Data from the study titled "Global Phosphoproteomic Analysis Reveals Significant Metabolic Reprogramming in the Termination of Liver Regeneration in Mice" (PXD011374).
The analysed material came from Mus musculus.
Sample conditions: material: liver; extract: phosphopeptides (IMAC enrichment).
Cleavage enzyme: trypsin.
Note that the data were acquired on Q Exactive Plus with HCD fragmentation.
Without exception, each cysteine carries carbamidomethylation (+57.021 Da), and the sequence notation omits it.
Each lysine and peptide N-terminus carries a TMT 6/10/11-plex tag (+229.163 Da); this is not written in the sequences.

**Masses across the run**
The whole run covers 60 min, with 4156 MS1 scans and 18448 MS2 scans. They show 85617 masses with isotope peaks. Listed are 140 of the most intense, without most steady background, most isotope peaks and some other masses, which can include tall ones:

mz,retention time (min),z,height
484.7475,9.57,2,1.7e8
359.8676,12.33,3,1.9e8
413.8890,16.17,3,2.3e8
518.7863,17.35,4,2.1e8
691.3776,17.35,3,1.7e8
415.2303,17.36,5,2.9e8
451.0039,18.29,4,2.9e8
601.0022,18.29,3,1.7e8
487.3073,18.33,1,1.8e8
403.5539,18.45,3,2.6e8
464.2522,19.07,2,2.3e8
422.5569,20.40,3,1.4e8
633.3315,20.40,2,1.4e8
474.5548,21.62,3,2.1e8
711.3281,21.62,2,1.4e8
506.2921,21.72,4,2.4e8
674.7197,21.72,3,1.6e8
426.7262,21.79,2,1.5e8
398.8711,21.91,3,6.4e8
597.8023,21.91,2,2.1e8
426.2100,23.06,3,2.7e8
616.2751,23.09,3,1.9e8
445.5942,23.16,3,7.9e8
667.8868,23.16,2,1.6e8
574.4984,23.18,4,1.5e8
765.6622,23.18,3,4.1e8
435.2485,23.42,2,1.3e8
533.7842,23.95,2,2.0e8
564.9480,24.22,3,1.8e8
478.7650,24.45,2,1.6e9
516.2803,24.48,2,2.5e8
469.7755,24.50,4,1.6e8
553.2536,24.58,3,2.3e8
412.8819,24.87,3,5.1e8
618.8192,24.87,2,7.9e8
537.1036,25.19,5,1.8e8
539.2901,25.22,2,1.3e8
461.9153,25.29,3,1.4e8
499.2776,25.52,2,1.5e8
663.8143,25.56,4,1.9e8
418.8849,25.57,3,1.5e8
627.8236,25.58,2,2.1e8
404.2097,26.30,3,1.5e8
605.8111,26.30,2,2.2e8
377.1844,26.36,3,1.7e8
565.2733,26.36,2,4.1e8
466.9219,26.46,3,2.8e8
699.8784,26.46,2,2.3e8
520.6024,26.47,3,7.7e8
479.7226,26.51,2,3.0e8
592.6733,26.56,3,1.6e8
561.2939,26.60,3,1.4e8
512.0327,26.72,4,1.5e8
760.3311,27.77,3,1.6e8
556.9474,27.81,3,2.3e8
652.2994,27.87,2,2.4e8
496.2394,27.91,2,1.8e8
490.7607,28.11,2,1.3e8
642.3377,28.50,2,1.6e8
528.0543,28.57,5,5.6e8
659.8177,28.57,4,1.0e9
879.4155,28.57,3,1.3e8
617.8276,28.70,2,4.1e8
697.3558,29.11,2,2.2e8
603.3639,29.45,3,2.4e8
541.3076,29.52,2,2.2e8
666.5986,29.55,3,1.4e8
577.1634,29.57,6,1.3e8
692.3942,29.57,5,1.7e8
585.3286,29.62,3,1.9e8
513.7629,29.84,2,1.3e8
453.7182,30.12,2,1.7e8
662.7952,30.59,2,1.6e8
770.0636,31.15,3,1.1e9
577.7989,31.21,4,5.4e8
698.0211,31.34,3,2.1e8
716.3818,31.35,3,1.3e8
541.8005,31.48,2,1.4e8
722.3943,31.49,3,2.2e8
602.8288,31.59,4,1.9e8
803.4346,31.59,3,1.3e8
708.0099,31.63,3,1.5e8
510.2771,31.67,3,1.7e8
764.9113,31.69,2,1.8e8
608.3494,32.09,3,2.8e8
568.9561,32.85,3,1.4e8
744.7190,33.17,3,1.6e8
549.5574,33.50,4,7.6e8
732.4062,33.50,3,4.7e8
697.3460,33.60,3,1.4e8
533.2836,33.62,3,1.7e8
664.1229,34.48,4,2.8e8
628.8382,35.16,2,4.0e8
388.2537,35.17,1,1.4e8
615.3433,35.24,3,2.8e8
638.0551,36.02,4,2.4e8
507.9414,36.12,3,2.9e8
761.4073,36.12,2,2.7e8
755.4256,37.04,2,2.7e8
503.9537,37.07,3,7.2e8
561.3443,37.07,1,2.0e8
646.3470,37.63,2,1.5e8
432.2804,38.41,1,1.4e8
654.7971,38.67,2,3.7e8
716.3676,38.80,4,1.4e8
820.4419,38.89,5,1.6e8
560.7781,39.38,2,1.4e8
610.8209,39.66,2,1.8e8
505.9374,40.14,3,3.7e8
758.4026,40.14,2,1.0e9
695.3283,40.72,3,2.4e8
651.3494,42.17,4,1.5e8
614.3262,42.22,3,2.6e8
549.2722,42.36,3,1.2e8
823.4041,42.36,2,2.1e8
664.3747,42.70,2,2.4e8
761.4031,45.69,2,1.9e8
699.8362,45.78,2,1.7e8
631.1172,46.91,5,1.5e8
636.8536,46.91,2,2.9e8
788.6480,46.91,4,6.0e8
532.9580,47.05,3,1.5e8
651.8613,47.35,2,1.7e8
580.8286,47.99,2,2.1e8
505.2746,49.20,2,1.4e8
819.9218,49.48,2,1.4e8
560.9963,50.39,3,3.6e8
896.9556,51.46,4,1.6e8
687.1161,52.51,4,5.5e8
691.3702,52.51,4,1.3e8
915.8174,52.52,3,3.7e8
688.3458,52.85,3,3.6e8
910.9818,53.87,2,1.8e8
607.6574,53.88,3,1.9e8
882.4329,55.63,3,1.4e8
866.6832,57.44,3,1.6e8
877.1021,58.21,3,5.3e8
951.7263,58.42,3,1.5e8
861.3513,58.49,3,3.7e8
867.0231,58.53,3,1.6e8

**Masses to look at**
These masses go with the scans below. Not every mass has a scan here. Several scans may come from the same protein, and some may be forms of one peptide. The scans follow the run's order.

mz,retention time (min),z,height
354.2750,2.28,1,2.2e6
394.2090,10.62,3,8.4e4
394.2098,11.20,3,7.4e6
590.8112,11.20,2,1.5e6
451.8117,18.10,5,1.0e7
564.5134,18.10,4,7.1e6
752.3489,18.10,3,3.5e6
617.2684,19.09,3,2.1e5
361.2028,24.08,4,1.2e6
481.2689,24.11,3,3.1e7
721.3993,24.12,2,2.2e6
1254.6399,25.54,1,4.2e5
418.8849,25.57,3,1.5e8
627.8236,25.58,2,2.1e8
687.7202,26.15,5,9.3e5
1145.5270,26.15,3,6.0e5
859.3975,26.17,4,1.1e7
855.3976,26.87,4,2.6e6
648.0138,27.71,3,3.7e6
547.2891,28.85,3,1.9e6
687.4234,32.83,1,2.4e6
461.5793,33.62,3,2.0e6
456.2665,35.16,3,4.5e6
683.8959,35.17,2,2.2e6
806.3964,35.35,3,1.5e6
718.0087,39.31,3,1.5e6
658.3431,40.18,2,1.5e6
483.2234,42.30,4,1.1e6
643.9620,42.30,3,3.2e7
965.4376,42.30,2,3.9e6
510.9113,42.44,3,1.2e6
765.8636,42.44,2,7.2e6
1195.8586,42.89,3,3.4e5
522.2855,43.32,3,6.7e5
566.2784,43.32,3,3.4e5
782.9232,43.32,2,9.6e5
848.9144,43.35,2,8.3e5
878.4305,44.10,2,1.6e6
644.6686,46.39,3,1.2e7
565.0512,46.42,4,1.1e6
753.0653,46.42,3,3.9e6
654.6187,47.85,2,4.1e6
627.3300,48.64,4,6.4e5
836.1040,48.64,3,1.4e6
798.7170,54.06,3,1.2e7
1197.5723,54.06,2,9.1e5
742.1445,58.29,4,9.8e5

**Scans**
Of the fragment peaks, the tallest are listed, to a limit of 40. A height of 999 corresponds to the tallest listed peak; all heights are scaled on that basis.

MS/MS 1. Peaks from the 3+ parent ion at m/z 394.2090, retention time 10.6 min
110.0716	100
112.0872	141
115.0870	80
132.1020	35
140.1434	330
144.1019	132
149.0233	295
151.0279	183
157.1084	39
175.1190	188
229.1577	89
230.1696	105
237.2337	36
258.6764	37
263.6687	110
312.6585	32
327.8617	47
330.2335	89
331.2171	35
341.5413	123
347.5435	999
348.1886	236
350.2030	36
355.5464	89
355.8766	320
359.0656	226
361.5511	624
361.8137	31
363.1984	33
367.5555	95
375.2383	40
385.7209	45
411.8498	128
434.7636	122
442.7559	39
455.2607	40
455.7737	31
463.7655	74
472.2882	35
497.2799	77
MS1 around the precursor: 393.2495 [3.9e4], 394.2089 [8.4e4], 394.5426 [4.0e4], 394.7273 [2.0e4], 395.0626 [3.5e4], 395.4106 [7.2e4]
Peptide: ARS[Phospho]PERR
Posterior probability: 0.95
Source protein: Membrane-associated guanylate kinase, WW and PDZ domain-containing protein 1 (Magi1, Q6RHR9)
Fragment matches:
mz,ion
361.5511,precursor-98^3+
175.1190,y1
112.0872,imm. R-17
263.6687,b3-98^2+
230.1696,whole tag
229.1577,b2^2+
157.1084,y1-18
331.2171,y2
312.6585,b3^2+

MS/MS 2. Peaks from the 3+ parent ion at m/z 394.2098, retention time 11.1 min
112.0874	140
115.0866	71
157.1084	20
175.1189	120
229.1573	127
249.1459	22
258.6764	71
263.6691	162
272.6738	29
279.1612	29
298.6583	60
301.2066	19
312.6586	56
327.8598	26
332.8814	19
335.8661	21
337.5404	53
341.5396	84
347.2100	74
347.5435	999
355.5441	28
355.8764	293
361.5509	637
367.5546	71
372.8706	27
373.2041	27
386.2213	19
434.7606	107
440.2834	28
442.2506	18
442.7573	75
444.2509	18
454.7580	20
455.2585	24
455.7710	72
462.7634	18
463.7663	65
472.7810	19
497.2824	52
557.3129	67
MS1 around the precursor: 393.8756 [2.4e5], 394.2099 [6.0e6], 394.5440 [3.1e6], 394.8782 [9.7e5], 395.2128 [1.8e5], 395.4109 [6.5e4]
Same precursor as scan 1. Shared peaks include scan 1's b2^2+, b3^2+ and y1.
Peptide: ARS[Phospho]PERR
Posterior probability: 0.90
Source protein: Membrane-associated guanylate kinase, WW and PDZ domain-containing protein 1 (Magi1, Q6RHR9)
Fragment matches:
mz,ion
361.5509,precursor-98^3+
263.6691,b3-98^2+
112.0874,imm. R-17
229.1573,b2^2+
175.1189,y1
557.3129,y4
312.6586,b3^2+
279.1612,y4^2+
440.2834,b2-17
157.1084,y1-18
301.2066,b1
442.2506,y3-18

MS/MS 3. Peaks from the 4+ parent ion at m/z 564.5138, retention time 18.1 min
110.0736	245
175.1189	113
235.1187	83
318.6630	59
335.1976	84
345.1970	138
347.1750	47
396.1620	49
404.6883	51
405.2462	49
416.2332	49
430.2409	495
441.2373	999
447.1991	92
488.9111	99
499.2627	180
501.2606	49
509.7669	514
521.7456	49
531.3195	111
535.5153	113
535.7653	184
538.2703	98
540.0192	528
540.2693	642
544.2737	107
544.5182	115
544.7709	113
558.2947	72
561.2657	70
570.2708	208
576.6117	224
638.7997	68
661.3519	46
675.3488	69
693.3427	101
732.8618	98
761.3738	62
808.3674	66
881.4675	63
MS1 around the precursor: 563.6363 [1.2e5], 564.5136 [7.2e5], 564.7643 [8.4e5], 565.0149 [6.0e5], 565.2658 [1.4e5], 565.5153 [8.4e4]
Peptide: DAPRPDHPPHDGHS[Phospho]PASR
Posterior probability: 0.99
Source protein: pre-mRNA 3' end processing protein WDR33 (Wdr33, Q8K4P0)
Fragment matches:
mz,ion
441.2373,b6^2+
540.2693,precursor-98^4+ isotope
540.0192,precursor-98^4+
509.7669,b7^2+
430.2409,y4
110.0736,imm. H
570.2708,y11-98^2+
499.2627,y5-98
345.1970,b1
175.1189,y1
693.3427,y7-98
488.9111,b11^3+
732.8618,b11^2+
447.1991,int(PDHP)
335.1976,b4^2+
235.1187,int(HP)
558.2947,b8^2+
675.3488,b10^2+
638.7997,y12-98^2+
808.3674,y8-98
881.4675,b6
761.3738,b12^2+
318.6630,y6-98^2+
404.6883,y8-98^2+
416.2332,b2
521.7456,y10-98^2+
396.1620,y7^2+
347.1750,y7-98^2+

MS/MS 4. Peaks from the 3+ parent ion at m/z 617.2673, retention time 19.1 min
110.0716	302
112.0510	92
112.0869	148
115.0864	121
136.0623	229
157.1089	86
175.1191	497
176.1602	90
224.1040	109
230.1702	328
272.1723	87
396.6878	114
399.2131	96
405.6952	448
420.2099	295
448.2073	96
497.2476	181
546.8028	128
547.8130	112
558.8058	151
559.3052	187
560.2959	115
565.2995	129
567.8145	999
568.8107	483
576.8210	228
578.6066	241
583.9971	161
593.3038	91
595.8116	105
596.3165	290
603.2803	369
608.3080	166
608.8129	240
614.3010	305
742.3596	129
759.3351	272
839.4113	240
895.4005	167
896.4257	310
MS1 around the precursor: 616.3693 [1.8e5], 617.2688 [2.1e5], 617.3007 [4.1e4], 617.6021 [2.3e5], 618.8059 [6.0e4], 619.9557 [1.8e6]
Peptide: EEDSS[Phospho]PGPQSQSHR
Posterior probability: 0.75
Next best: EEDS[Phospho]SPGPQSQSHR [0.20]
Same sequence; the site is what is uncertain.
Source protein: U2 small nuclear ribonucleoprotein auxiliary factor 35 kDa subunit-related protein 2-like (Zrsr2-ps1, Q64707)
Fragment matches, assuming the first:
mz,ion
175.1191,y1
603.2803,b3
230.1702,whole tag
896.4257,y8
614.3010,y5
110.0716,imm. H
420.2099,y7^2+
759.3351,b5-98
839.4113,y7
497.2476,y9^2+
112.0869,imm. R-17
742.3596,y6
399.2131,y3
157.1089,y1-18

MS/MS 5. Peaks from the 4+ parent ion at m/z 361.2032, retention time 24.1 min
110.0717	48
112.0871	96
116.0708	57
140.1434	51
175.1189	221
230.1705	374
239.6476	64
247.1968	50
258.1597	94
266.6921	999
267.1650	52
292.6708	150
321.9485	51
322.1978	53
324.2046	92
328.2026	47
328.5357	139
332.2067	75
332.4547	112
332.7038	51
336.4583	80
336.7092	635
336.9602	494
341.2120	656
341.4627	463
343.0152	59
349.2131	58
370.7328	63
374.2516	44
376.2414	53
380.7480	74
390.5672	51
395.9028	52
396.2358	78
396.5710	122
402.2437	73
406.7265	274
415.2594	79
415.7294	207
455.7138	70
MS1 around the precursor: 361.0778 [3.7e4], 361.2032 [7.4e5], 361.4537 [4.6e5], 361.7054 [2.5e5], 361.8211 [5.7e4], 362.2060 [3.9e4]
Peptide: ERS[Phospho]LDKR
Posterior probability: 0.99
Source protein: Membrane-associated guanylate kinase, WW and PDZ domain-containing protein 1 (Magi1, Q6RHR9)
Fragment matches:
mz,ion
266.6921,y2^2+
336.7092,precursor-98^4+
336.9602,precursor-98^4+ isotope
230.1705,whole tag
406.7265,b5-98^2+
175.1189,y1
292.6708,b3-98^2+
112.0871,imm. R-17
258.1597,b2^2+
324.2046,y3^2+
415.2594,y5-98^2+
380.7480,y4^2+
455.7138,b5^2+
349.2131,b4-98^2+

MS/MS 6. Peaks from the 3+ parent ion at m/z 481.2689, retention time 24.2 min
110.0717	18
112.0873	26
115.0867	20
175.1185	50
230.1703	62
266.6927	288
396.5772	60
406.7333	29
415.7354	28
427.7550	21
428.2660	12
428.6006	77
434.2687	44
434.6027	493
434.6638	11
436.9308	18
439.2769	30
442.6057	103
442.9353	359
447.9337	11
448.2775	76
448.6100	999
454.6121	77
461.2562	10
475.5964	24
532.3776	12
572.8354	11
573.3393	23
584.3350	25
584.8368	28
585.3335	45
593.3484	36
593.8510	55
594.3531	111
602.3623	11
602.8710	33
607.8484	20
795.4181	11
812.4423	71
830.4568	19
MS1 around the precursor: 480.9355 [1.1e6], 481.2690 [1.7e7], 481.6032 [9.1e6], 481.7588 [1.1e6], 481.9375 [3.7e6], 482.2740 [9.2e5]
Peptide: ERS[Phospho]LDKR
Posterior probability: 0.95
Source protein: Membrane-associated guanylate kinase, WW and PDZ domain-containing protein 1 (Magi1, Q6RHR9)
Fragment matches:
mz,ion
448.6100,precursor-98^3+
266.6927,y2^2+
812.4423,b5-98
230.1703,whole tag
175.1185,y1
406.7333,b5-98^2+
112.0873,imm. R-17
584.3350,b3-98
475.5964,precursor-17^3+
532.3776,y2

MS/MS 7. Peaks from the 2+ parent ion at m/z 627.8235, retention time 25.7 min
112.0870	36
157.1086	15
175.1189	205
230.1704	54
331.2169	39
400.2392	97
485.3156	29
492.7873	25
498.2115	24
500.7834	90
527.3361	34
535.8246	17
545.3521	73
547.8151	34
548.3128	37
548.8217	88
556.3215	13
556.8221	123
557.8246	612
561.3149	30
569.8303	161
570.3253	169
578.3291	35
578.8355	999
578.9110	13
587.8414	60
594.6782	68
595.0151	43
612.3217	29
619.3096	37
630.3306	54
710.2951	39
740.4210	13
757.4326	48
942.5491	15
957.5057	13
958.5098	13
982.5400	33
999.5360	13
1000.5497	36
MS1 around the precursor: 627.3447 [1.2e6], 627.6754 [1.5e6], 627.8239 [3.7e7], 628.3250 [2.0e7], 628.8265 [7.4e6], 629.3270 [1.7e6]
Peptide: TS[Phospho]PDTLRR
Posterior probability: 0.95
Source protein: Serine/arginine-rich splicing factor 2 (Srsf2, Q62093)
Fragment matches:
mz,ion
578.8355,precursor-98^2+
175.1189,y1
400.2392,b2-98
545.3521,y4
230.1704,whole tag
757.4326,y6
331.2169,b1
710.2951,b4
619.3096,precursor-17^2+
112.0870,imm. R-17
527.3361,y4-18
982.5400,b7-98
612.3217,b4-98
498.2115,b2
157.1086,y1-18

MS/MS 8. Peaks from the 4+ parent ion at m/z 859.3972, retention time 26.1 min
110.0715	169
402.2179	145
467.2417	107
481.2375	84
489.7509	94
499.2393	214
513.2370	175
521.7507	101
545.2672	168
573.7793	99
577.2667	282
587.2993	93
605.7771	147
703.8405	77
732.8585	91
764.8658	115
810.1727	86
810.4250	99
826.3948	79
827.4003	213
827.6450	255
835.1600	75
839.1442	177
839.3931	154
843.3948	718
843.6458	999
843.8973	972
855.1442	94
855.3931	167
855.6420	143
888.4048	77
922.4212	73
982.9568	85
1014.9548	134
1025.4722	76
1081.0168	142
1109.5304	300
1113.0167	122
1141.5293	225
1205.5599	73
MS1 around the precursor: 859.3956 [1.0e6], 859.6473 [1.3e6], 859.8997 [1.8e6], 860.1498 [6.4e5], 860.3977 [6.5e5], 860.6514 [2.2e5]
Peptide: GDQGPM[Oxidation]GHQGPVGQEGEPGRPGS[Phospho]PGLPGM[Oxidation]PGR
Posterior probability: 0.90
Source protein: Collagen alpha-2(IV) chain (Col4a2, P08122)
Fragment matches:
mz,ion
843.6458,precursor-64^4+ isotope
843.8973,precursor-64^4+ 2nd isotope
843.3948,precursor-64^4+
1109.5304,y23-64^2+
577.2667,b9^2+
1141.5293,y23^2+
513.2370,b8^2+
110.0715,imm. H
855.3931,precursor-17^4+ isotope
605.7771,b10^2+
402.2179,b2
855.6420,precursor-17^4+ 2nd isotope
1081.0168,y22-64^2+
1014.9548,y20^2+
1113.0167,y22^2+
764.8658,y15^2+
855.1442,precursor-17^4+
587.2993,b4
732.8585,y15-64^2+
982.9568,y20-64^2+
888.4048,b7
703.8405,b12^2+
1025.4722,b8
1205.5599,y24^2+
922.4212,y18^2+

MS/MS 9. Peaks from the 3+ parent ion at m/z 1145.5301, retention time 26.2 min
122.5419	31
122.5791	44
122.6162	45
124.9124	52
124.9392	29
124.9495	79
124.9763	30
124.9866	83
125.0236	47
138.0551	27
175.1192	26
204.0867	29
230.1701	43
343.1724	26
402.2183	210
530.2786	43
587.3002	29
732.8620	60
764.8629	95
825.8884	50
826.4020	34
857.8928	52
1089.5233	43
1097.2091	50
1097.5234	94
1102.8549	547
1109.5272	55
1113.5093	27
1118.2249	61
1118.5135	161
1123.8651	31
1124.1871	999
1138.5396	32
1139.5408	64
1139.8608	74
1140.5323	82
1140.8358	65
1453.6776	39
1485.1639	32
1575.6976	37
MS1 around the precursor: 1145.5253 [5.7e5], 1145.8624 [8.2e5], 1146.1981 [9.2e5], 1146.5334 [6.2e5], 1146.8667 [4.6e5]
The same neutral mass as scan 8, in a different charge state and at about the same time. Shared peaks include scan 8's b2, b4 and y15^2+.
Peptide: GDQGPM[Oxidation]GHQGPVGQEGEPGRPGS[Phospho]PGLPGM[Oxidation]PGR
Posterior probability: 0.60
Source protein: Collagen alpha-2(IV) chain (Col4a2, P08122), if the peptide is right
Fragment matches:
mz,ion
1124.1871,precursor-64^3+
402.2183,b2
764.8629,y15^2+
1139.8608,precursor-17^3+
732.8620,y15-64^2+
857.8928,y17^2+
825.8884,y17-64^2+
530.2786,b3
230.1701,whole tag
1089.5233,b9-64
587.3002,b4
175.1192,y1

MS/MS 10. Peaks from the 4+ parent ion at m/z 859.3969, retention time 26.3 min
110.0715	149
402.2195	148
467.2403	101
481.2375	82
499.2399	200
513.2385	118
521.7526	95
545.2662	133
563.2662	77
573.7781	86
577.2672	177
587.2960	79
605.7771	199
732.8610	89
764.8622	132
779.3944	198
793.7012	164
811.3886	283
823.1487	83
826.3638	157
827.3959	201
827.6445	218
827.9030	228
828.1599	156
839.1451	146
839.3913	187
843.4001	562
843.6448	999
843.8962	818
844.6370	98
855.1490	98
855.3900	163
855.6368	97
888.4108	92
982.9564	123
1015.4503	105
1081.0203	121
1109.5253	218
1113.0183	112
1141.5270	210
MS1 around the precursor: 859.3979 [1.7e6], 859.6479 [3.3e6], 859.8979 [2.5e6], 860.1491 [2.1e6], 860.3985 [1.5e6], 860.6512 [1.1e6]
The same precursor as scan 8 and at about the same time. Recurring here: that scan's b4, b7, b8^2+, b9^2+, b10^2+, y15^2+, y22^2+ and y23^2+.
Peptide: GDQGPM[Oxidation]GHQGPVGQEGEPGRPGS[Phospho]PGLPGM[Oxidation]PGR
Posterior probability: 0.60
Source protein: Collagen alpha-2(IV) chain (Col4a2, P08122), if the peptide is right
Fragment matches:
mz,ion
843.6448,precursor-64^4+ isotope
843.8962,precursor-64^4+ 2nd isotope
843.4001,precursor-64^4+
1109.5253,y23-64^2+
1141.5270,y23^2+
605.7771,b10^2+
577.2672,b9^2+
110.0715,imm. H
402.2195,b2
764.8622,y15^2+
1081.0203,y22-64^2+
513.2385,b8^2+
1113.0183,y22^2+
888.4108,b7
732.8610,y15-64^2+
587.2960,b4

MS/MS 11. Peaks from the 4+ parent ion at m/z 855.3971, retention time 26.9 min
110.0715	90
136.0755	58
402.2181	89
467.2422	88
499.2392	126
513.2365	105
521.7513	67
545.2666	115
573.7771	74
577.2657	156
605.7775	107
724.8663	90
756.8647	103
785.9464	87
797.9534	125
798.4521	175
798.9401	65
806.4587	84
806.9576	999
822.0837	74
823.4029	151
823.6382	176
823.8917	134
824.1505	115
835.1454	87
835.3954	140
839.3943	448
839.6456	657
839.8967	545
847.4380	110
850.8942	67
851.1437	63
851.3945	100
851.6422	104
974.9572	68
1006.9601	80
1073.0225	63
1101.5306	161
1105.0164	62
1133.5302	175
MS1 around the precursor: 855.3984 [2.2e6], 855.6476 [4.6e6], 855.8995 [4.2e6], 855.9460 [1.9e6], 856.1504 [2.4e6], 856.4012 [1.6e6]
Compared with scan 8, the neutral mass is about 16.00 Da lighter. Recurring here: scan 8's b2, b8^2+, b9^2+ and b10^2+. Shifted by that mass, divided by the ion's charge: scan 8's y15^2+ to 756.8647, y20^2+ to 1006.9601, y22^2+ to 1105.0164, y23^2+ to 1133.5302.
Peptide: GDQGPM[Oxidation]GHQGPVGQEGEPGRPGS[Phospho]PGLPGMPGR
Posterior probability: 0.60
Source protein: Collagen alpha-2(IV) chain (Col4a2, P08122), if the peptide is right
Fragment matches:
mz,ion
839.6456,precursor-64^4+ isotope
839.8967,precursor-64^4+ 2nd isotope
839.3943,precursor-64^4+
1133.5302,y23^2+
577.2657,b9^2+
605.7775,b10^2+
513.2365,b8^2+
851.6422,precursor-17^4+ 2nd isotope
756.8647,y15^2+
851.3945,precursor-17^4+ isotope
110.0715,imm. H
402.2181,b2
1006.9601,y20^2+
850.8942,precursor-18^4+
851.1437,precursor-17^4+
1105.0164,y22^2+

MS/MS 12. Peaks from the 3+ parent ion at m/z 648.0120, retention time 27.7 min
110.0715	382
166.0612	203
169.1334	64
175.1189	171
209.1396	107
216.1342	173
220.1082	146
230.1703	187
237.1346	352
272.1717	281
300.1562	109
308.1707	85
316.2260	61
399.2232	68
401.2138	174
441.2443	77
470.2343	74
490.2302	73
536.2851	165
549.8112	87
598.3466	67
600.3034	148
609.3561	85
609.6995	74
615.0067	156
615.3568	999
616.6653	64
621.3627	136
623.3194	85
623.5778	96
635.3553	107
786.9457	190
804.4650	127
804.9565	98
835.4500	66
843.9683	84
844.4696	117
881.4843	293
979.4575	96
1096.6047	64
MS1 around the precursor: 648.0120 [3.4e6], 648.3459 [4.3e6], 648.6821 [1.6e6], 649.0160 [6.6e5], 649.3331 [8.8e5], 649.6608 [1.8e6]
Peptide: not identified

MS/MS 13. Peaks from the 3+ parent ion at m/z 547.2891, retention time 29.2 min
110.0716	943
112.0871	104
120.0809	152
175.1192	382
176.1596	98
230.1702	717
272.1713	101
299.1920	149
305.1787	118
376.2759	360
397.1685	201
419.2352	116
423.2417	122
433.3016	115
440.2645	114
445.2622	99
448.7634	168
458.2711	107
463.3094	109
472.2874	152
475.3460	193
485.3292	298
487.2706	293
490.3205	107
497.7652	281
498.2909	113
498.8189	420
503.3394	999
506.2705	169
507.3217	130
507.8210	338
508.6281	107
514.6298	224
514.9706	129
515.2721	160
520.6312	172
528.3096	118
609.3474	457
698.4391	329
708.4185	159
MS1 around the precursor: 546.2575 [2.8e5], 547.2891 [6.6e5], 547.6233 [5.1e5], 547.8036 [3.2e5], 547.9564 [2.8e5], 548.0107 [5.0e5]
Peptide: S[Phospho]STPLHVHTVPR
Posterior probability: 0.90
Next best: SST[Phospho]PLHVHTVPR [0.05]
Same sequence; the site is what is uncertain.
Source protein: Transcription factor ETV6 (Etv6, P97360)
Fragment matches, assuming the first:
mz,ion
110.0716,imm. H
230.1702,whole tag
609.3474,y5
175.1192,y1
487.2706,b3-98
514.6298,precursor-98^3+
397.1685,b1
708.4185,y6
472.2874,y4
423.2417,y7^2+
305.1787,y5^2+
528.3096,y9^2+
112.0871,imm. R-17
272.1713,y2

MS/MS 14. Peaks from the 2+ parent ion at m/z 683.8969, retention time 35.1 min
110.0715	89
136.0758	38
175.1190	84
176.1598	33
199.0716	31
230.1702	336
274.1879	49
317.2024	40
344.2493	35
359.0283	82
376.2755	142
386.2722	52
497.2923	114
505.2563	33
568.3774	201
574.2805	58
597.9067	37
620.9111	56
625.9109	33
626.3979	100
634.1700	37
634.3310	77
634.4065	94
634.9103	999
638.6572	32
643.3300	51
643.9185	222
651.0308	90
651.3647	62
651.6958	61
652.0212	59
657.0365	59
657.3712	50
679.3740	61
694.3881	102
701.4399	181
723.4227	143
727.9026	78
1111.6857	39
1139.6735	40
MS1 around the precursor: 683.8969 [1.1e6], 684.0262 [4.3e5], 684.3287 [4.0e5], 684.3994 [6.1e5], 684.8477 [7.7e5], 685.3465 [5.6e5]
Peptide: RLS[Phospho]PVEK
Posterior probability: 0.95
Source protein: Transcription factor ETV6 (Etv6, P97360)
Fragment matches:
mz,ion
634.9103,precursor-98^2+
230.1702,whole tag
568.3774,b3-98
701.4399,y4
376.2755,y1
386.2722,b1

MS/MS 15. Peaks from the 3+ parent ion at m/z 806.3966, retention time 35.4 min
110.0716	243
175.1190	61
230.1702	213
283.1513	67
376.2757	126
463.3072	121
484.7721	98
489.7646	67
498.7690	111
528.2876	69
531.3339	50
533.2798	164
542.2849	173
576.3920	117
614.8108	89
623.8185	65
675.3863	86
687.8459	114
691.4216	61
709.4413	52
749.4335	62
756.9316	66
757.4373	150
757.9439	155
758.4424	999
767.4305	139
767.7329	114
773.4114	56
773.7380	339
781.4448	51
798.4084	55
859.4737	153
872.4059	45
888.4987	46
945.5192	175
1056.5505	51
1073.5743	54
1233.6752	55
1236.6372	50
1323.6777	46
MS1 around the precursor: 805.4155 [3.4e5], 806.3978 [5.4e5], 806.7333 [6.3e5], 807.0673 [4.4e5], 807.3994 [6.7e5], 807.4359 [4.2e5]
Peptide: TTVSGPSHSYQGS[Phospho]QDLSK
Posterior probability: 0.99
Source protein: Dehydrogenase/reductase SDR family member 13 (Dhrs13, Q5SS80)
Fragment matches:
mz,ion
773.7380,precursor-98^3+
110.0716,imm. H
230.1702,whole tag
945.5192,y7-98
542.2849,b9^2+
533.2798,b9-18^2+
859.4737,b7
376.2757,y1
463.3072,y2
576.3920,y3
687.8459,b11^2+
498.7690,b8^2+
614.8108,b10-18^2+
675.3863,b5
489.7646,b8-18^2+
623.8185,b10^2+
691.4216,y4
1073.5743,y8-98
1236.6372,y9-98
531.3339,b3
888.4987,y6-98
1323.6777,y10-98
872.4059,b15-98^2+

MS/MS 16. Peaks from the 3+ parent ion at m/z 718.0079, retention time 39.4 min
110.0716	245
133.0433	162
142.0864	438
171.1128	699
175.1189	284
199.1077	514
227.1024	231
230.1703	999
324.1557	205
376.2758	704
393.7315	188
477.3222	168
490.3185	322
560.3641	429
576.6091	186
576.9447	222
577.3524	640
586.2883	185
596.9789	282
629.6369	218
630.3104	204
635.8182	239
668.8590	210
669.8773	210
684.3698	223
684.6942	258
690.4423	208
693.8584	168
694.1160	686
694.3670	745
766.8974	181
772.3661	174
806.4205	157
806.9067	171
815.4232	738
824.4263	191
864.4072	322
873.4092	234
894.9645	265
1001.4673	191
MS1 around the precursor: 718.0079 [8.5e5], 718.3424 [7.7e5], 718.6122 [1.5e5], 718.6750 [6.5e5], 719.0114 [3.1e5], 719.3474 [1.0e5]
Peptide: DIY[Phospho]M[Oxidation]SPPAWTGSSGK selected as M+1
Posterior probability: 0.10
Next best: DIYM[Oxidation]S[Phospho]PPAWTGSSGK selected as M+1 [0.05]; EVQGNESDLFMSYFTR [0.05]
Source protein: U2 small nuclear ribonucleoprotein auxiliary factor 35 kDa subunit-related protein 2-like (Zrsr2-ps1, Q64707), if the peptide is right
Fragment matches, assuming the first:
mz,ion
230.1703,whole tag
376.2758,y1

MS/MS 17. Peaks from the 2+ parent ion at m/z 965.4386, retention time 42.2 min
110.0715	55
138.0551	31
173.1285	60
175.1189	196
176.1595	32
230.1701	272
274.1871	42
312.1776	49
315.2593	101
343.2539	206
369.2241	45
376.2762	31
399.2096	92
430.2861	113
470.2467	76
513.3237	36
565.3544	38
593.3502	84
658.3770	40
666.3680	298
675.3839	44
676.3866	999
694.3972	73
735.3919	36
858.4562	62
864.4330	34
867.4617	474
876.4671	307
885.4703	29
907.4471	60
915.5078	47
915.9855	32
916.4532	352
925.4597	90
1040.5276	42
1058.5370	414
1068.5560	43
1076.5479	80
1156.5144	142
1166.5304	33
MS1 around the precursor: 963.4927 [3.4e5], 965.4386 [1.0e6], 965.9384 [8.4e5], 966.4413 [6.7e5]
Peptide: ISYT[Phospho]PPES[Phospho]PVASHR
Posterior probability: 0.99
Source protein: Transcription factor ETV6 (Etv6, P97360)
Fragment matches:
mz,ion
676.3866,b4-98
1058.5370,y10-98
916.4532,precursor-98^2+
666.3680,y6
230.1701,whole tag
343.2539,b1
175.1189,y1
1156.5144,y10
430.2861,b2
315.2593,a1
399.2096,y3
593.3502,b3
470.2467,y4
110.0715,imm. H
312.1776,y2
565.3544,a3
735.3919,y7-98
864.4330,y8-98
1166.5304,b8-98

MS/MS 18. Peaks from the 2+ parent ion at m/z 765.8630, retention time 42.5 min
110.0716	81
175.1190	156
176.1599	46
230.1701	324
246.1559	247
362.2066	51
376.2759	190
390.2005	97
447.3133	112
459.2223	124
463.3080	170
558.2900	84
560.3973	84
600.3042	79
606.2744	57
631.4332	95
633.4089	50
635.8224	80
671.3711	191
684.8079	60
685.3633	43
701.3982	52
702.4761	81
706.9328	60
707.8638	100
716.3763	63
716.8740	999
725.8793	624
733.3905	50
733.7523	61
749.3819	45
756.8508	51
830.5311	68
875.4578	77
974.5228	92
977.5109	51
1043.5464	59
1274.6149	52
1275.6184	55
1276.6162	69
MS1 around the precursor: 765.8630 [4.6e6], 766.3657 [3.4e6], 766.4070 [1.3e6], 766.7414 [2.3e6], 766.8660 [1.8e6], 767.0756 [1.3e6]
Peptide: CS[Phospho]VSLSNVEAR
Posterior probability: 0.98
Source protein: Cytosolic phospholipase A2 (Pla2g4a, P47713)
Fragment matches:
mz,ion
716.8740,precursor-98^2+
230.1701,whole tag
246.1559,y2
175.1190,y1
459.2223,b2-98
390.2005,b1
974.5228,y9
558.2900,b3-98
875.4578,y8
1043.5464,y10-98
756.8508,precursor-18^2+
362.2066,a1

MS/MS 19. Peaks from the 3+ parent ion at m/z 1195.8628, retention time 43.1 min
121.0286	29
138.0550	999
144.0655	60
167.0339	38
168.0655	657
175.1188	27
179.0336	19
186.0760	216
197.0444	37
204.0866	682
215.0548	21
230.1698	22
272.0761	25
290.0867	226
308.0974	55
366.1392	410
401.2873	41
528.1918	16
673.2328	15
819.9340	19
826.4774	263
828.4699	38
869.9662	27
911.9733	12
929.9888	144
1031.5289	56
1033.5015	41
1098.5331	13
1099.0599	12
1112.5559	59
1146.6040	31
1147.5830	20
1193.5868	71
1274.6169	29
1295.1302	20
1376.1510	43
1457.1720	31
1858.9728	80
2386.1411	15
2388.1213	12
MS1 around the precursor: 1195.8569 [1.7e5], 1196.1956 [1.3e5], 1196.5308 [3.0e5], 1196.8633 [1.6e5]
Peptide: N[Glycan:HexNAc4Hex5NeuGc1]QSVGDPNVDLIR
Posterior probability: 0.90
Source protein: Lysosome membrane protein 2 (Scarb2, O35114)
Fragment matches:
mz,ion
138.0550,oxonium HexNAc fragment
204.0866,oxonium HexNAc
168.0655,oxonium HexNAc-2H2O
366.1392,oxonium HexHexNAc
826.4774,y7
290.0867,oxonium NeuGc-H2O
186.0760,oxonium HexNAc-H2O
929.9888,Y1^2+
1858.9728,Y1
1193.5868,Y4^2+
144.0655,oxonium HexNAc fragment
1112.5559,Y3^2+
1031.5289,Y2^2+
308.0974,oxonium NeuGc
401.2873,y3
1274.6169,Y5^2+
175.1188,y1
230.1698,whole tag
528.1918,oxonium Hex2HexNAc
2386.1411,Y4

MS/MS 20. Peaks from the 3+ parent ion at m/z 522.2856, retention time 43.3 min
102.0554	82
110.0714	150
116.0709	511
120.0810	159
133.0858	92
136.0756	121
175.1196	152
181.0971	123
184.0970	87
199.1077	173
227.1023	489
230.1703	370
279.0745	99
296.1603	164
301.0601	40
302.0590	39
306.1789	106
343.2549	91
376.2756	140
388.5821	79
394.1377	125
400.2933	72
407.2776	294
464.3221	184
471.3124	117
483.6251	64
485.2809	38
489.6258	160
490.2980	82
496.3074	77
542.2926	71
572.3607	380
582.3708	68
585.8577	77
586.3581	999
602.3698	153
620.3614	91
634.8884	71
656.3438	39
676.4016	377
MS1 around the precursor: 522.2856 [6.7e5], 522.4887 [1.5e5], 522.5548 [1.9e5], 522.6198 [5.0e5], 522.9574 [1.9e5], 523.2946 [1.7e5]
Peptide: IQVKDEPT[Phospho]P
Posterior probability: 0.99
Source protein: Dehydrogenase/reductase SDR family member 13 (Dhrs13, Q5SS80)
Fragment matches:
mz,ion
586.3581,b6^2+
116.0709,y1
227.1023,int(EP)
572.3607,int(VKD)
676.4016,b8-98^2+
230.1703,whole tag
464.3221,b4^2+
199.1077,y2-98
296.1603,y3-98
489.6258,precursor-98^3+
394.1377,y3
471.3124,b2
279.0745,y2-18
343.2549,b1
102.0554,imm. E
634.8884,b7^2+

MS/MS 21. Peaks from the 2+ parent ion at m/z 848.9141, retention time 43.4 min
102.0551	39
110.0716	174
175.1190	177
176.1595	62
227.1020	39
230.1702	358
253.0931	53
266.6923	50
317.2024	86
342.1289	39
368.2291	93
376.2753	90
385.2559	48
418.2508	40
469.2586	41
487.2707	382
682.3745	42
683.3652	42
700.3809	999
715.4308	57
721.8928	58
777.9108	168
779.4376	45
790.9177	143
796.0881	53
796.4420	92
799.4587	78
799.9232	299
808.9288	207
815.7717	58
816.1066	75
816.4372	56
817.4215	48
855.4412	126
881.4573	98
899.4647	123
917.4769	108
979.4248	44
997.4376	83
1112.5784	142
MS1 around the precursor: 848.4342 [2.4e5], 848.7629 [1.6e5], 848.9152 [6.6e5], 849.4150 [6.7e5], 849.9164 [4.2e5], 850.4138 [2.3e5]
Peptide: STS[Phospho]PVTDPSMPIR
Posterior probability: 0.99
Source protein: ETS-related transcription factor Elf-4 (Elf4, Q9Z2U4)
Fragment matches:
mz,ion
700.3809,y6
487.2707,b3-98
230.1702,whole tag
799.9232,precursor-98^2+
175.1190,y1
1112.5784,y10
899.4647,b7-98
368.2291,y3-17
317.2024,b1
997.4376,b7
385.2559,y3
979.4248,b7-18
682.3745,y6-18
418.2508,b2

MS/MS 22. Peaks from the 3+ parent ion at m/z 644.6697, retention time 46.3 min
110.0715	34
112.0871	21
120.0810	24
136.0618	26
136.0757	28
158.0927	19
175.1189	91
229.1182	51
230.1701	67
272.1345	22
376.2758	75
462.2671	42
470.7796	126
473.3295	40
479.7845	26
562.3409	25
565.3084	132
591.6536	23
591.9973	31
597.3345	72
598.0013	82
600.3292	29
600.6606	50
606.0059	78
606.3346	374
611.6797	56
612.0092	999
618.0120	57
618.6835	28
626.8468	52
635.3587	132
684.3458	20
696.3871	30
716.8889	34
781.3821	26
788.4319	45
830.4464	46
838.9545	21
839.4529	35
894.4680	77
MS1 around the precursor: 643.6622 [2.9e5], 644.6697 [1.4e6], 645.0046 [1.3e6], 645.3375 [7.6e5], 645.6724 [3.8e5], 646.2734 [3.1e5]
Peptide: RLS[Phospho]RTDLTDYLNR
Posterior probability: 0.45
Next best: RLSRT[Phospho]DLTDYLNR [0.45]
Same sequence; the site is what is uncertain.
Source protein: Cytochrome b-c1 complex subunit 1, mitochondrial (Uqcrc1, Q9CZ13)
Fragment matches, assuming the first:
mz,ion
612.0092,precursor-98^3+
635.3587,b9-98^2+
565.3084,y4
470.7796,b6-98^2+
175.1189,y1
894.4680,y7
230.1701,whole tag
229.1182,int(DL)
830.4464,b12-98^2+
716.8889,b10-98^2+
136.0757,imm. Y
781.3821,y6
272.1345,y2-17
112.0871,imm. R-17
684.3458,b9^2+
158.0927,y1-17

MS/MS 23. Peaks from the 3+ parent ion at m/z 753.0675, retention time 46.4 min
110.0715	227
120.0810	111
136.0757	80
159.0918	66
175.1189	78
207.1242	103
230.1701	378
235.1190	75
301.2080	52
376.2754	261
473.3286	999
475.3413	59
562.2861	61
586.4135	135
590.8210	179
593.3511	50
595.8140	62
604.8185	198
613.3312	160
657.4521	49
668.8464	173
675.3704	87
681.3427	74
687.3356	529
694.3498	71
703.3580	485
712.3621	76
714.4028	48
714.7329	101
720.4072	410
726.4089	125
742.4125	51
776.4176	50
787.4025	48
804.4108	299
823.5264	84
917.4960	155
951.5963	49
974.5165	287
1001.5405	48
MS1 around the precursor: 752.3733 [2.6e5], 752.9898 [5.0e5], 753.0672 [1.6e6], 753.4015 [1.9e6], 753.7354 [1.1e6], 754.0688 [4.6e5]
Peptide: ACTLELGPHQS[Phospho]PALPK
Posterior probability: 0.99
Source protein: FERM, ARHGEF and pleckstrin domain-containing protein 1 (Farp1, F8VPU2)
Fragment matches:
mz,ion
473.3286,y2
703.3580,b11-98^2+
720.4072,precursor-98^3+
230.1701,whole tag
804.4108,b5
974.5165,b7
376.2754,y1
110.0715,imm. H
604.8185,b9^2+
668.8464,b10^2+
917.4960,b6
586.4135,y3
207.1242,int(PH-28)
675.3704,b4
823.5264,y6-98
235.1190,int(PH)
595.8140,b9-18^2+
562.2861,b3
301.2080,b1
593.3511,y9-98^2+
776.4176,a5
657.4521,y4
787.4025,b13-98^2+

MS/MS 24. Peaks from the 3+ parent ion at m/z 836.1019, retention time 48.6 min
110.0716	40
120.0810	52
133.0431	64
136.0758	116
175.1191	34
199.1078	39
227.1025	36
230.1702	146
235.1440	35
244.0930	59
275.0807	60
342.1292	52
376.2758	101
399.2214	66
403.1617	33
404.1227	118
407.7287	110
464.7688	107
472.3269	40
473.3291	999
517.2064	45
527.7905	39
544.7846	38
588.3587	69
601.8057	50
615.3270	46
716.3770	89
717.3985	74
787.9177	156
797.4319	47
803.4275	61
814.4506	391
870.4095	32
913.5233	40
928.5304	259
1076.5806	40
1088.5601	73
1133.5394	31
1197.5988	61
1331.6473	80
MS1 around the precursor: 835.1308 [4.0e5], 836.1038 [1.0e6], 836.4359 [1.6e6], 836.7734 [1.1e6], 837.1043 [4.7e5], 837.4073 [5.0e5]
Peptide: EQGATVLCGGEVYVPEDPK
Posterior probability: 0.99
Source protein: 4-trimethylaminobutyraldehyde dehydrogenase (Aldh9a1, Q9JLJ2)
Fragment matches:
mz,ion
473.3291,y2
814.4506,y5
928.5304,b7
230.1702,whole tag
404.1227,int(CGGE)
136.0758,imm. Y
407.7287,y5^2+
376.2758,y1
716.3770,b5
1331.6473,b11
717.3985,y4
1088.5601,b8
588.3587,y3
133.0431,imm. C(cam)
275.0807,int(CGG)
244.0930,int(GGE)
342.1292,int(PED)
797.4319,b6-18
615.3270,b4
1076.5806,y7
913.5233,y6
199.1078,int(PE-28)
227.1025,int(PE)

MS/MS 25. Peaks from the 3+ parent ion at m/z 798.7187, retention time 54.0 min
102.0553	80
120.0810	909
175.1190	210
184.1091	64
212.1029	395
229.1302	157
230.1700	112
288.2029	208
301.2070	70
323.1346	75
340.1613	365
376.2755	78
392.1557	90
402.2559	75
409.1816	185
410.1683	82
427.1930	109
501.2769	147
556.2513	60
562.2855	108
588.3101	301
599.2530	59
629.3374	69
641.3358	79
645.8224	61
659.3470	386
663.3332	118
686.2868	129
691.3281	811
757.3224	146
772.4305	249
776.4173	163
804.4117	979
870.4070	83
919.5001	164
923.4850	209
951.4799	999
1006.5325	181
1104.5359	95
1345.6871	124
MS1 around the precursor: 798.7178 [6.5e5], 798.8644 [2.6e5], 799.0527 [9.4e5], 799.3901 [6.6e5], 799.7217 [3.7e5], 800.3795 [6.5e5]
Peptide: ATCELFPNQSFLASGSS[Phospho]IR
Posterior probability: 0.80
Next best: ATCELFPNQSFLASGS[Phospho]SIR [0.20]
Same sequence; the site is what is uncertain.
Source protein: Septin-10 (Septin10, Q8C650)
Fragment matches, assuming the first:
mz,ion
951.4799,b6
804.4117,b5
120.0810,imm. F
691.3281,b4
212.1029,int(PN)
659.3470,y7-98
340.1613,int(PNQ)
588.3101,y6-98
772.4305,y8-98
175.1190,y1
923.4850,a6
288.2029,y2
1006.5325,y10-98
919.5001,y9-98
776.4173,a5
501.2769,y5-98
757.3224,y7
686.2868,y6
1345.6871,y13-98
663.3332,a4
230.1700,whole tag
427.1930,y8-17^2+
562.2855,b3
870.4070,y8
102.0553,imm. E
402.2559,b2
301.2070,b1
184.1091,int(PN-28)
599.2530,y5

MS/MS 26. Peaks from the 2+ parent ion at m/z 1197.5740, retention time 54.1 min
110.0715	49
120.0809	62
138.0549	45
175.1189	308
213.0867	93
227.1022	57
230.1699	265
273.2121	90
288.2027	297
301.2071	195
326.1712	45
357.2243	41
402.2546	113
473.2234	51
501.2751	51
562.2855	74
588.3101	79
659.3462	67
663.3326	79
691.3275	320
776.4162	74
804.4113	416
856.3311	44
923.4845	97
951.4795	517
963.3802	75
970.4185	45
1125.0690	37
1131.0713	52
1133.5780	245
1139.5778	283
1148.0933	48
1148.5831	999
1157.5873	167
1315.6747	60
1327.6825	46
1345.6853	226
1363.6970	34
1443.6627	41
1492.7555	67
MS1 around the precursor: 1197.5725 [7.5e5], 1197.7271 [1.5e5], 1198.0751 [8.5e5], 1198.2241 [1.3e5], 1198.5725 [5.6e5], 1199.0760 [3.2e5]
Peptide: ATCELFPNQSFLASGSS[Phospho]IR
Posterior probability: 0.95
Source protein: Septin-10 (Septin10, Q8C650)
Fragment matches:
mz,ion
1148.5831,precursor-98^2+
951.4795,b6
804.4113,b5
691.3275,b4
175.1189,y1
288.2027,y2
230.1699,whole tag
1345.6853,y13-98
301.2071,b1
402.2546,b2
923.4845,a6
273.2121,a1
663.3326,a4
588.3101,y6-98
776.4162,a5
562.2855,b3
1492.7555,y14-98
659.3462,y7-98
120.0809,imm. F
501.2751,y5-98
1443.6627,y13
357.2243,y3-98

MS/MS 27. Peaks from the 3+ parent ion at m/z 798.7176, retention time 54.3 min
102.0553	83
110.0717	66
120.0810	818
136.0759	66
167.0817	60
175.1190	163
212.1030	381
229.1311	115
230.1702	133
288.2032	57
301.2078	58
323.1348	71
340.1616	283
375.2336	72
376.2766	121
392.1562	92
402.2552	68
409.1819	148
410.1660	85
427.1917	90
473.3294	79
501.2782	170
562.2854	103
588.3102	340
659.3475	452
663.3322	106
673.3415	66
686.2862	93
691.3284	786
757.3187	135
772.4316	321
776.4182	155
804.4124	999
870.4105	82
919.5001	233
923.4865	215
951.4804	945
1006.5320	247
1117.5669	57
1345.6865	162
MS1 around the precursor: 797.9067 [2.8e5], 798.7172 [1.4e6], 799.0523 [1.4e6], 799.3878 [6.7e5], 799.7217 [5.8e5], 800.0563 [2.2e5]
Same neutral mass as scan 26, at another charge and at about the same time. A modification may sit on another residue here, which would move the fragments between the two sites. The peaks in common include that scan's b1, b2, b3, b4, b5, b6, y1 and y2.
Peptide: ATCELFPNQSFLASGS[Phospho]SIR
Posterior probability: 0.85
Next best: ATCELFPNQSFLASGSS[Phospho]IR [0.15]
Same sequence; the site is what is uncertain.
Source protein: Septin-10 (Septin10, Q8C650)
Fragment matches, assuming the first:
mz,ion
804.4124,b5
951.4804,b6
120.0810,imm. F
691.3284,b4
659.3475,y7-98
212.1030,int(PN)
588.3102,y6-98
772.4316,y8-98
340.1616,int(PNQ)
1006.5320,y10-98
919.5001,y9-98
923.4865,a6
501.2782,y5-98
175.1190,y1
1345.6865,y13-98
776.4182,a5
757.3187,y7
230.1702,whole tag
663.3322,a4
562.2854,b3
686.2862,y6
427.1917,y8-17^2+
102.0553,imm. E
870.4105,y8
375.2336,y3
402.2552,b2
673.3415,y13-98^2+
301.2078,b1
288.2032,y2

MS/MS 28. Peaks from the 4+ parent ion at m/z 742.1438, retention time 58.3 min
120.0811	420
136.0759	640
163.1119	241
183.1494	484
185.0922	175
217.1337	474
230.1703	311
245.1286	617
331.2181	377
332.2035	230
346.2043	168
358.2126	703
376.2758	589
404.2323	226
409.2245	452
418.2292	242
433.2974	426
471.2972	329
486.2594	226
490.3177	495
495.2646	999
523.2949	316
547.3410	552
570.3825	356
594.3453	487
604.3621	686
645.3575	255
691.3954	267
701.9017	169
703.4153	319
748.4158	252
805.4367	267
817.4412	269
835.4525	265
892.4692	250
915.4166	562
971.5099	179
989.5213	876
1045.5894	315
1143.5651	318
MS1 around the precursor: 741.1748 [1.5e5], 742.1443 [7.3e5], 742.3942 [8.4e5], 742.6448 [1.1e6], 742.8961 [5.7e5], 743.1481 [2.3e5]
Peptide: TPPS[Phospho]PGSPLPFLLLSYPSGGSGGGGK
Posterior probability: 0.95
Source protein: Isoform 2 of Protein RUFY3 (Rufy3, Q9D394-2) (or a close relative)
Fragment matches:
mz,ion
495.2646,y10^2+
989.5213,y10
358.2126,int(LPF)
604.3621,y5
136.0759,imm. Y
245.1286,int(PF)
376.2758,y1
915.4166,b7-18
547.3410,y4
490.3177,y3
594.3453,b4-98
217.1337,int(PF-28)
433.2974,y2
120.0811,imm. F
331.2181,b1
471.2972,int(LPFL)
1143.5651,b9
1045.5894,b9-98
230.1703,whole tag
805.4367,y8
691.3954,y6
835.4525,b7-98
748.4158,y7
892.4692,y9
486.2594,y10-18^2+
971.5099,y10-18
185.0922,int(SP)
346.2043,y6^2+

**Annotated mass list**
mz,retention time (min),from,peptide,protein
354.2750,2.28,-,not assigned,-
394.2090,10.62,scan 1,ARS[Phospho]PERR,Magi1
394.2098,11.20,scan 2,ARS[Phospho]PERR,Magi1
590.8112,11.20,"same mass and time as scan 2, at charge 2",ARS[Phospho]PERR,Magi1
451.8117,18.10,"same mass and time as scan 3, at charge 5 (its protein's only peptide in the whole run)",DAPRPDHPPHDGHS[Phospho]PASR,Wdr33 (rests on one peptide)
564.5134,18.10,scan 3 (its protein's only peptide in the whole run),DAPRPDHPPHDGHS[Phospho]PASR,Wdr33 (rests on one peptide)
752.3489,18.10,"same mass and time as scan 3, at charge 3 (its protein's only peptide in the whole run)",DAPRPDHPPHDGHS[Phospho]PASR,Wdr33 (rests on one peptide)
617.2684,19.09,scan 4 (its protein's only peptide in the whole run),EEDSS[Phospho]PGPQSQSHR (site uncertain),Zrsr2-ps1 (rests on one peptide)
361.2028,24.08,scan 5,ERS[Phospho]LDKR,Magi1
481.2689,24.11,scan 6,ERS[Phospho]LDKR,Magi1
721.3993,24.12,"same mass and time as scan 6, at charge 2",ERS[Phospho]LDKR,Magi1
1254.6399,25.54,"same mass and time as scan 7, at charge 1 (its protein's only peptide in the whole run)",TS[Phospho]PDTLRR,Srsf2 (rests on one peptide)
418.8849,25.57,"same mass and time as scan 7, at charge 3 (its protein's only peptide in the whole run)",TS[Phospho]PDTLRR,Srsf2 (rests on one peptide)
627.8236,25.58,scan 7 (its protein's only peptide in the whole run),TS[Phospho]PDTLRR,Srsf2 (rests on one peptide)
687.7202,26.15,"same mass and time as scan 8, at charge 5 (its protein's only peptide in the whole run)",GDQGPM[Oxidation]GHQGPVGQEGEPGRPGS[Phospho]PGLPGM[Oxidation]PGR,Col4a2 (rests on one peptide)
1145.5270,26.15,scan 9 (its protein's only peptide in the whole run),GDQGPM[Oxidation]GHQGPVGQEGEPGRPGS[Phospho]PGLPGM[Oxidation]PGR (uncertain),"Col4a2, if the peptide is right (rests on one peptide)"
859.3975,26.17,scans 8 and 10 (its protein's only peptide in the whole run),GDQGPM[Oxidation]GHQGPVGQEGEPGRPGS[Phospho]PGLPGM[Oxidation]PGR,Col4a2 (rests on one peptide)
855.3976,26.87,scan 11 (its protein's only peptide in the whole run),GDQGPM[Oxidation]GHQGPVGQEGEPGRPGS[Phospho]PGLPGMPGR (uncertain),"Col4a2, if the peptide is right (rests on one peptide)"
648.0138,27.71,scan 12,not assigned,-
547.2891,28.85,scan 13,S[Phospho]STPLHVHTVPR (site uncertain),Etv6
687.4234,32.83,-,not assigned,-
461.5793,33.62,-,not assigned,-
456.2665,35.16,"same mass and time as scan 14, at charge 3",RLS[Phospho]PVEK,Etv6
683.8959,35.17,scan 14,RLS[Phospho]PVEK,Etv6
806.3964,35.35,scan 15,TTVSGPSHSYQGS[Phospho]QDLSK,Dhrs13
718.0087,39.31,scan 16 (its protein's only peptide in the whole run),DIY[Phospho]M[Oxidation]SPPAWTGSSGK selected as M+1 (only a guess),"Zrsr2-ps1, if the peptide is right (rests on one peptide)"
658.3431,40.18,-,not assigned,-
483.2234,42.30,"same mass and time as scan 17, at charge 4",ISYT[Phospho]PPES[Phospho]PVASHR,Etv6
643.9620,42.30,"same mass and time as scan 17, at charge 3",ISYT[Phospho]PPES[Phospho]PVASHR,Etv6
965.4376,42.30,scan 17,ISYT[Phospho]PPES[Phospho]PVASHR,Etv6
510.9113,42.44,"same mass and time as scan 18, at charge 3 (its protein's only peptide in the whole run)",CS[Phospho]VSLSNVEAR,Pla2g4a (rests on one peptide)
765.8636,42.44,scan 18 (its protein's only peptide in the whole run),CS[Phospho]VSLSNVEAR,Pla2g4a (rests on one peptide)
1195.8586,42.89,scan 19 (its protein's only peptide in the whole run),N[Glycan:HexNAc4Hex5NeuGc1]QSVGDPNVDLIR,Scarb2 (rests on one peptide)
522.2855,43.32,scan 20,IQVKDEPT[Phospho]P,Dhrs13
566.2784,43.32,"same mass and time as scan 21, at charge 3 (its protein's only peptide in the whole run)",STS[Phospho]PVTDPSMPIR,Elf4 (rests on one peptide)
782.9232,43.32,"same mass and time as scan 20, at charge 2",IQVKDEPT[Phospho]P,Dhrs13
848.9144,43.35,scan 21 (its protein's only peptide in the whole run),STS[Phospho]PVTDPSMPIR,Elf4 (rests on one peptide)
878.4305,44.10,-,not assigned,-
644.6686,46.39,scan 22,RLS[Phospho]RTDLTDYLNR (site uncertain),Uqcrc1
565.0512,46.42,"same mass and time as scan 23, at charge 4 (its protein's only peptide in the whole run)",ACTLELGPHQS[Phospho]PALPK,Farp1 (rests on one peptide)
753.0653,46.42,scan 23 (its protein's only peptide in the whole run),ACTLELGPHQS[Phospho]PALPK,Farp1 (rests on one peptide)
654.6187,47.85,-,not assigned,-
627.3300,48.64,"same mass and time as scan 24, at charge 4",EQGATVLCGGEVYVPEDPK,Aldh9a1
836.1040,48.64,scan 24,EQGATVLCGGEVYVPEDPK,Aldh9a1
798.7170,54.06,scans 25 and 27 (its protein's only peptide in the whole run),ATCELFPNQSFLASGS[Phospho]SIR (site uncertain),Septin10 (rests on one peptide)
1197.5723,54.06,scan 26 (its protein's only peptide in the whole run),ATCELFPNQSFLASGSS[Phospho]IR,Septin10 (rests on one peptide)
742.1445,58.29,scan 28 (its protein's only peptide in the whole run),TPPS[Phospho]PGSPLPFLLLSYPSGGSGGGGK,Rufy3 (or a close relative) (rests on one peptide)

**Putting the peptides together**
- Scans 1, 2, 5 and 6: 2 peptides of Membrane-associated guanylate kinase, WW and PDZ domain-containing protein 1 (Magi1, Q6RHR9). These scans cover residues 1413-1419 and 1421-1427 of its 1471 residues.
- Scans 13, 14 and 17: 3 peptides of Transcription factor ETV6 (Etv6, P97360). These scans cover residues 15-40 and 213-219 of its 485 residues.
- Scans 15 and 20: 2 peptides of Dehydrogenase/reductase SDR family member 13 (Dhrs13, Q5SS80). These scans cover residues 345-362 and 368-376 of its 376 residues.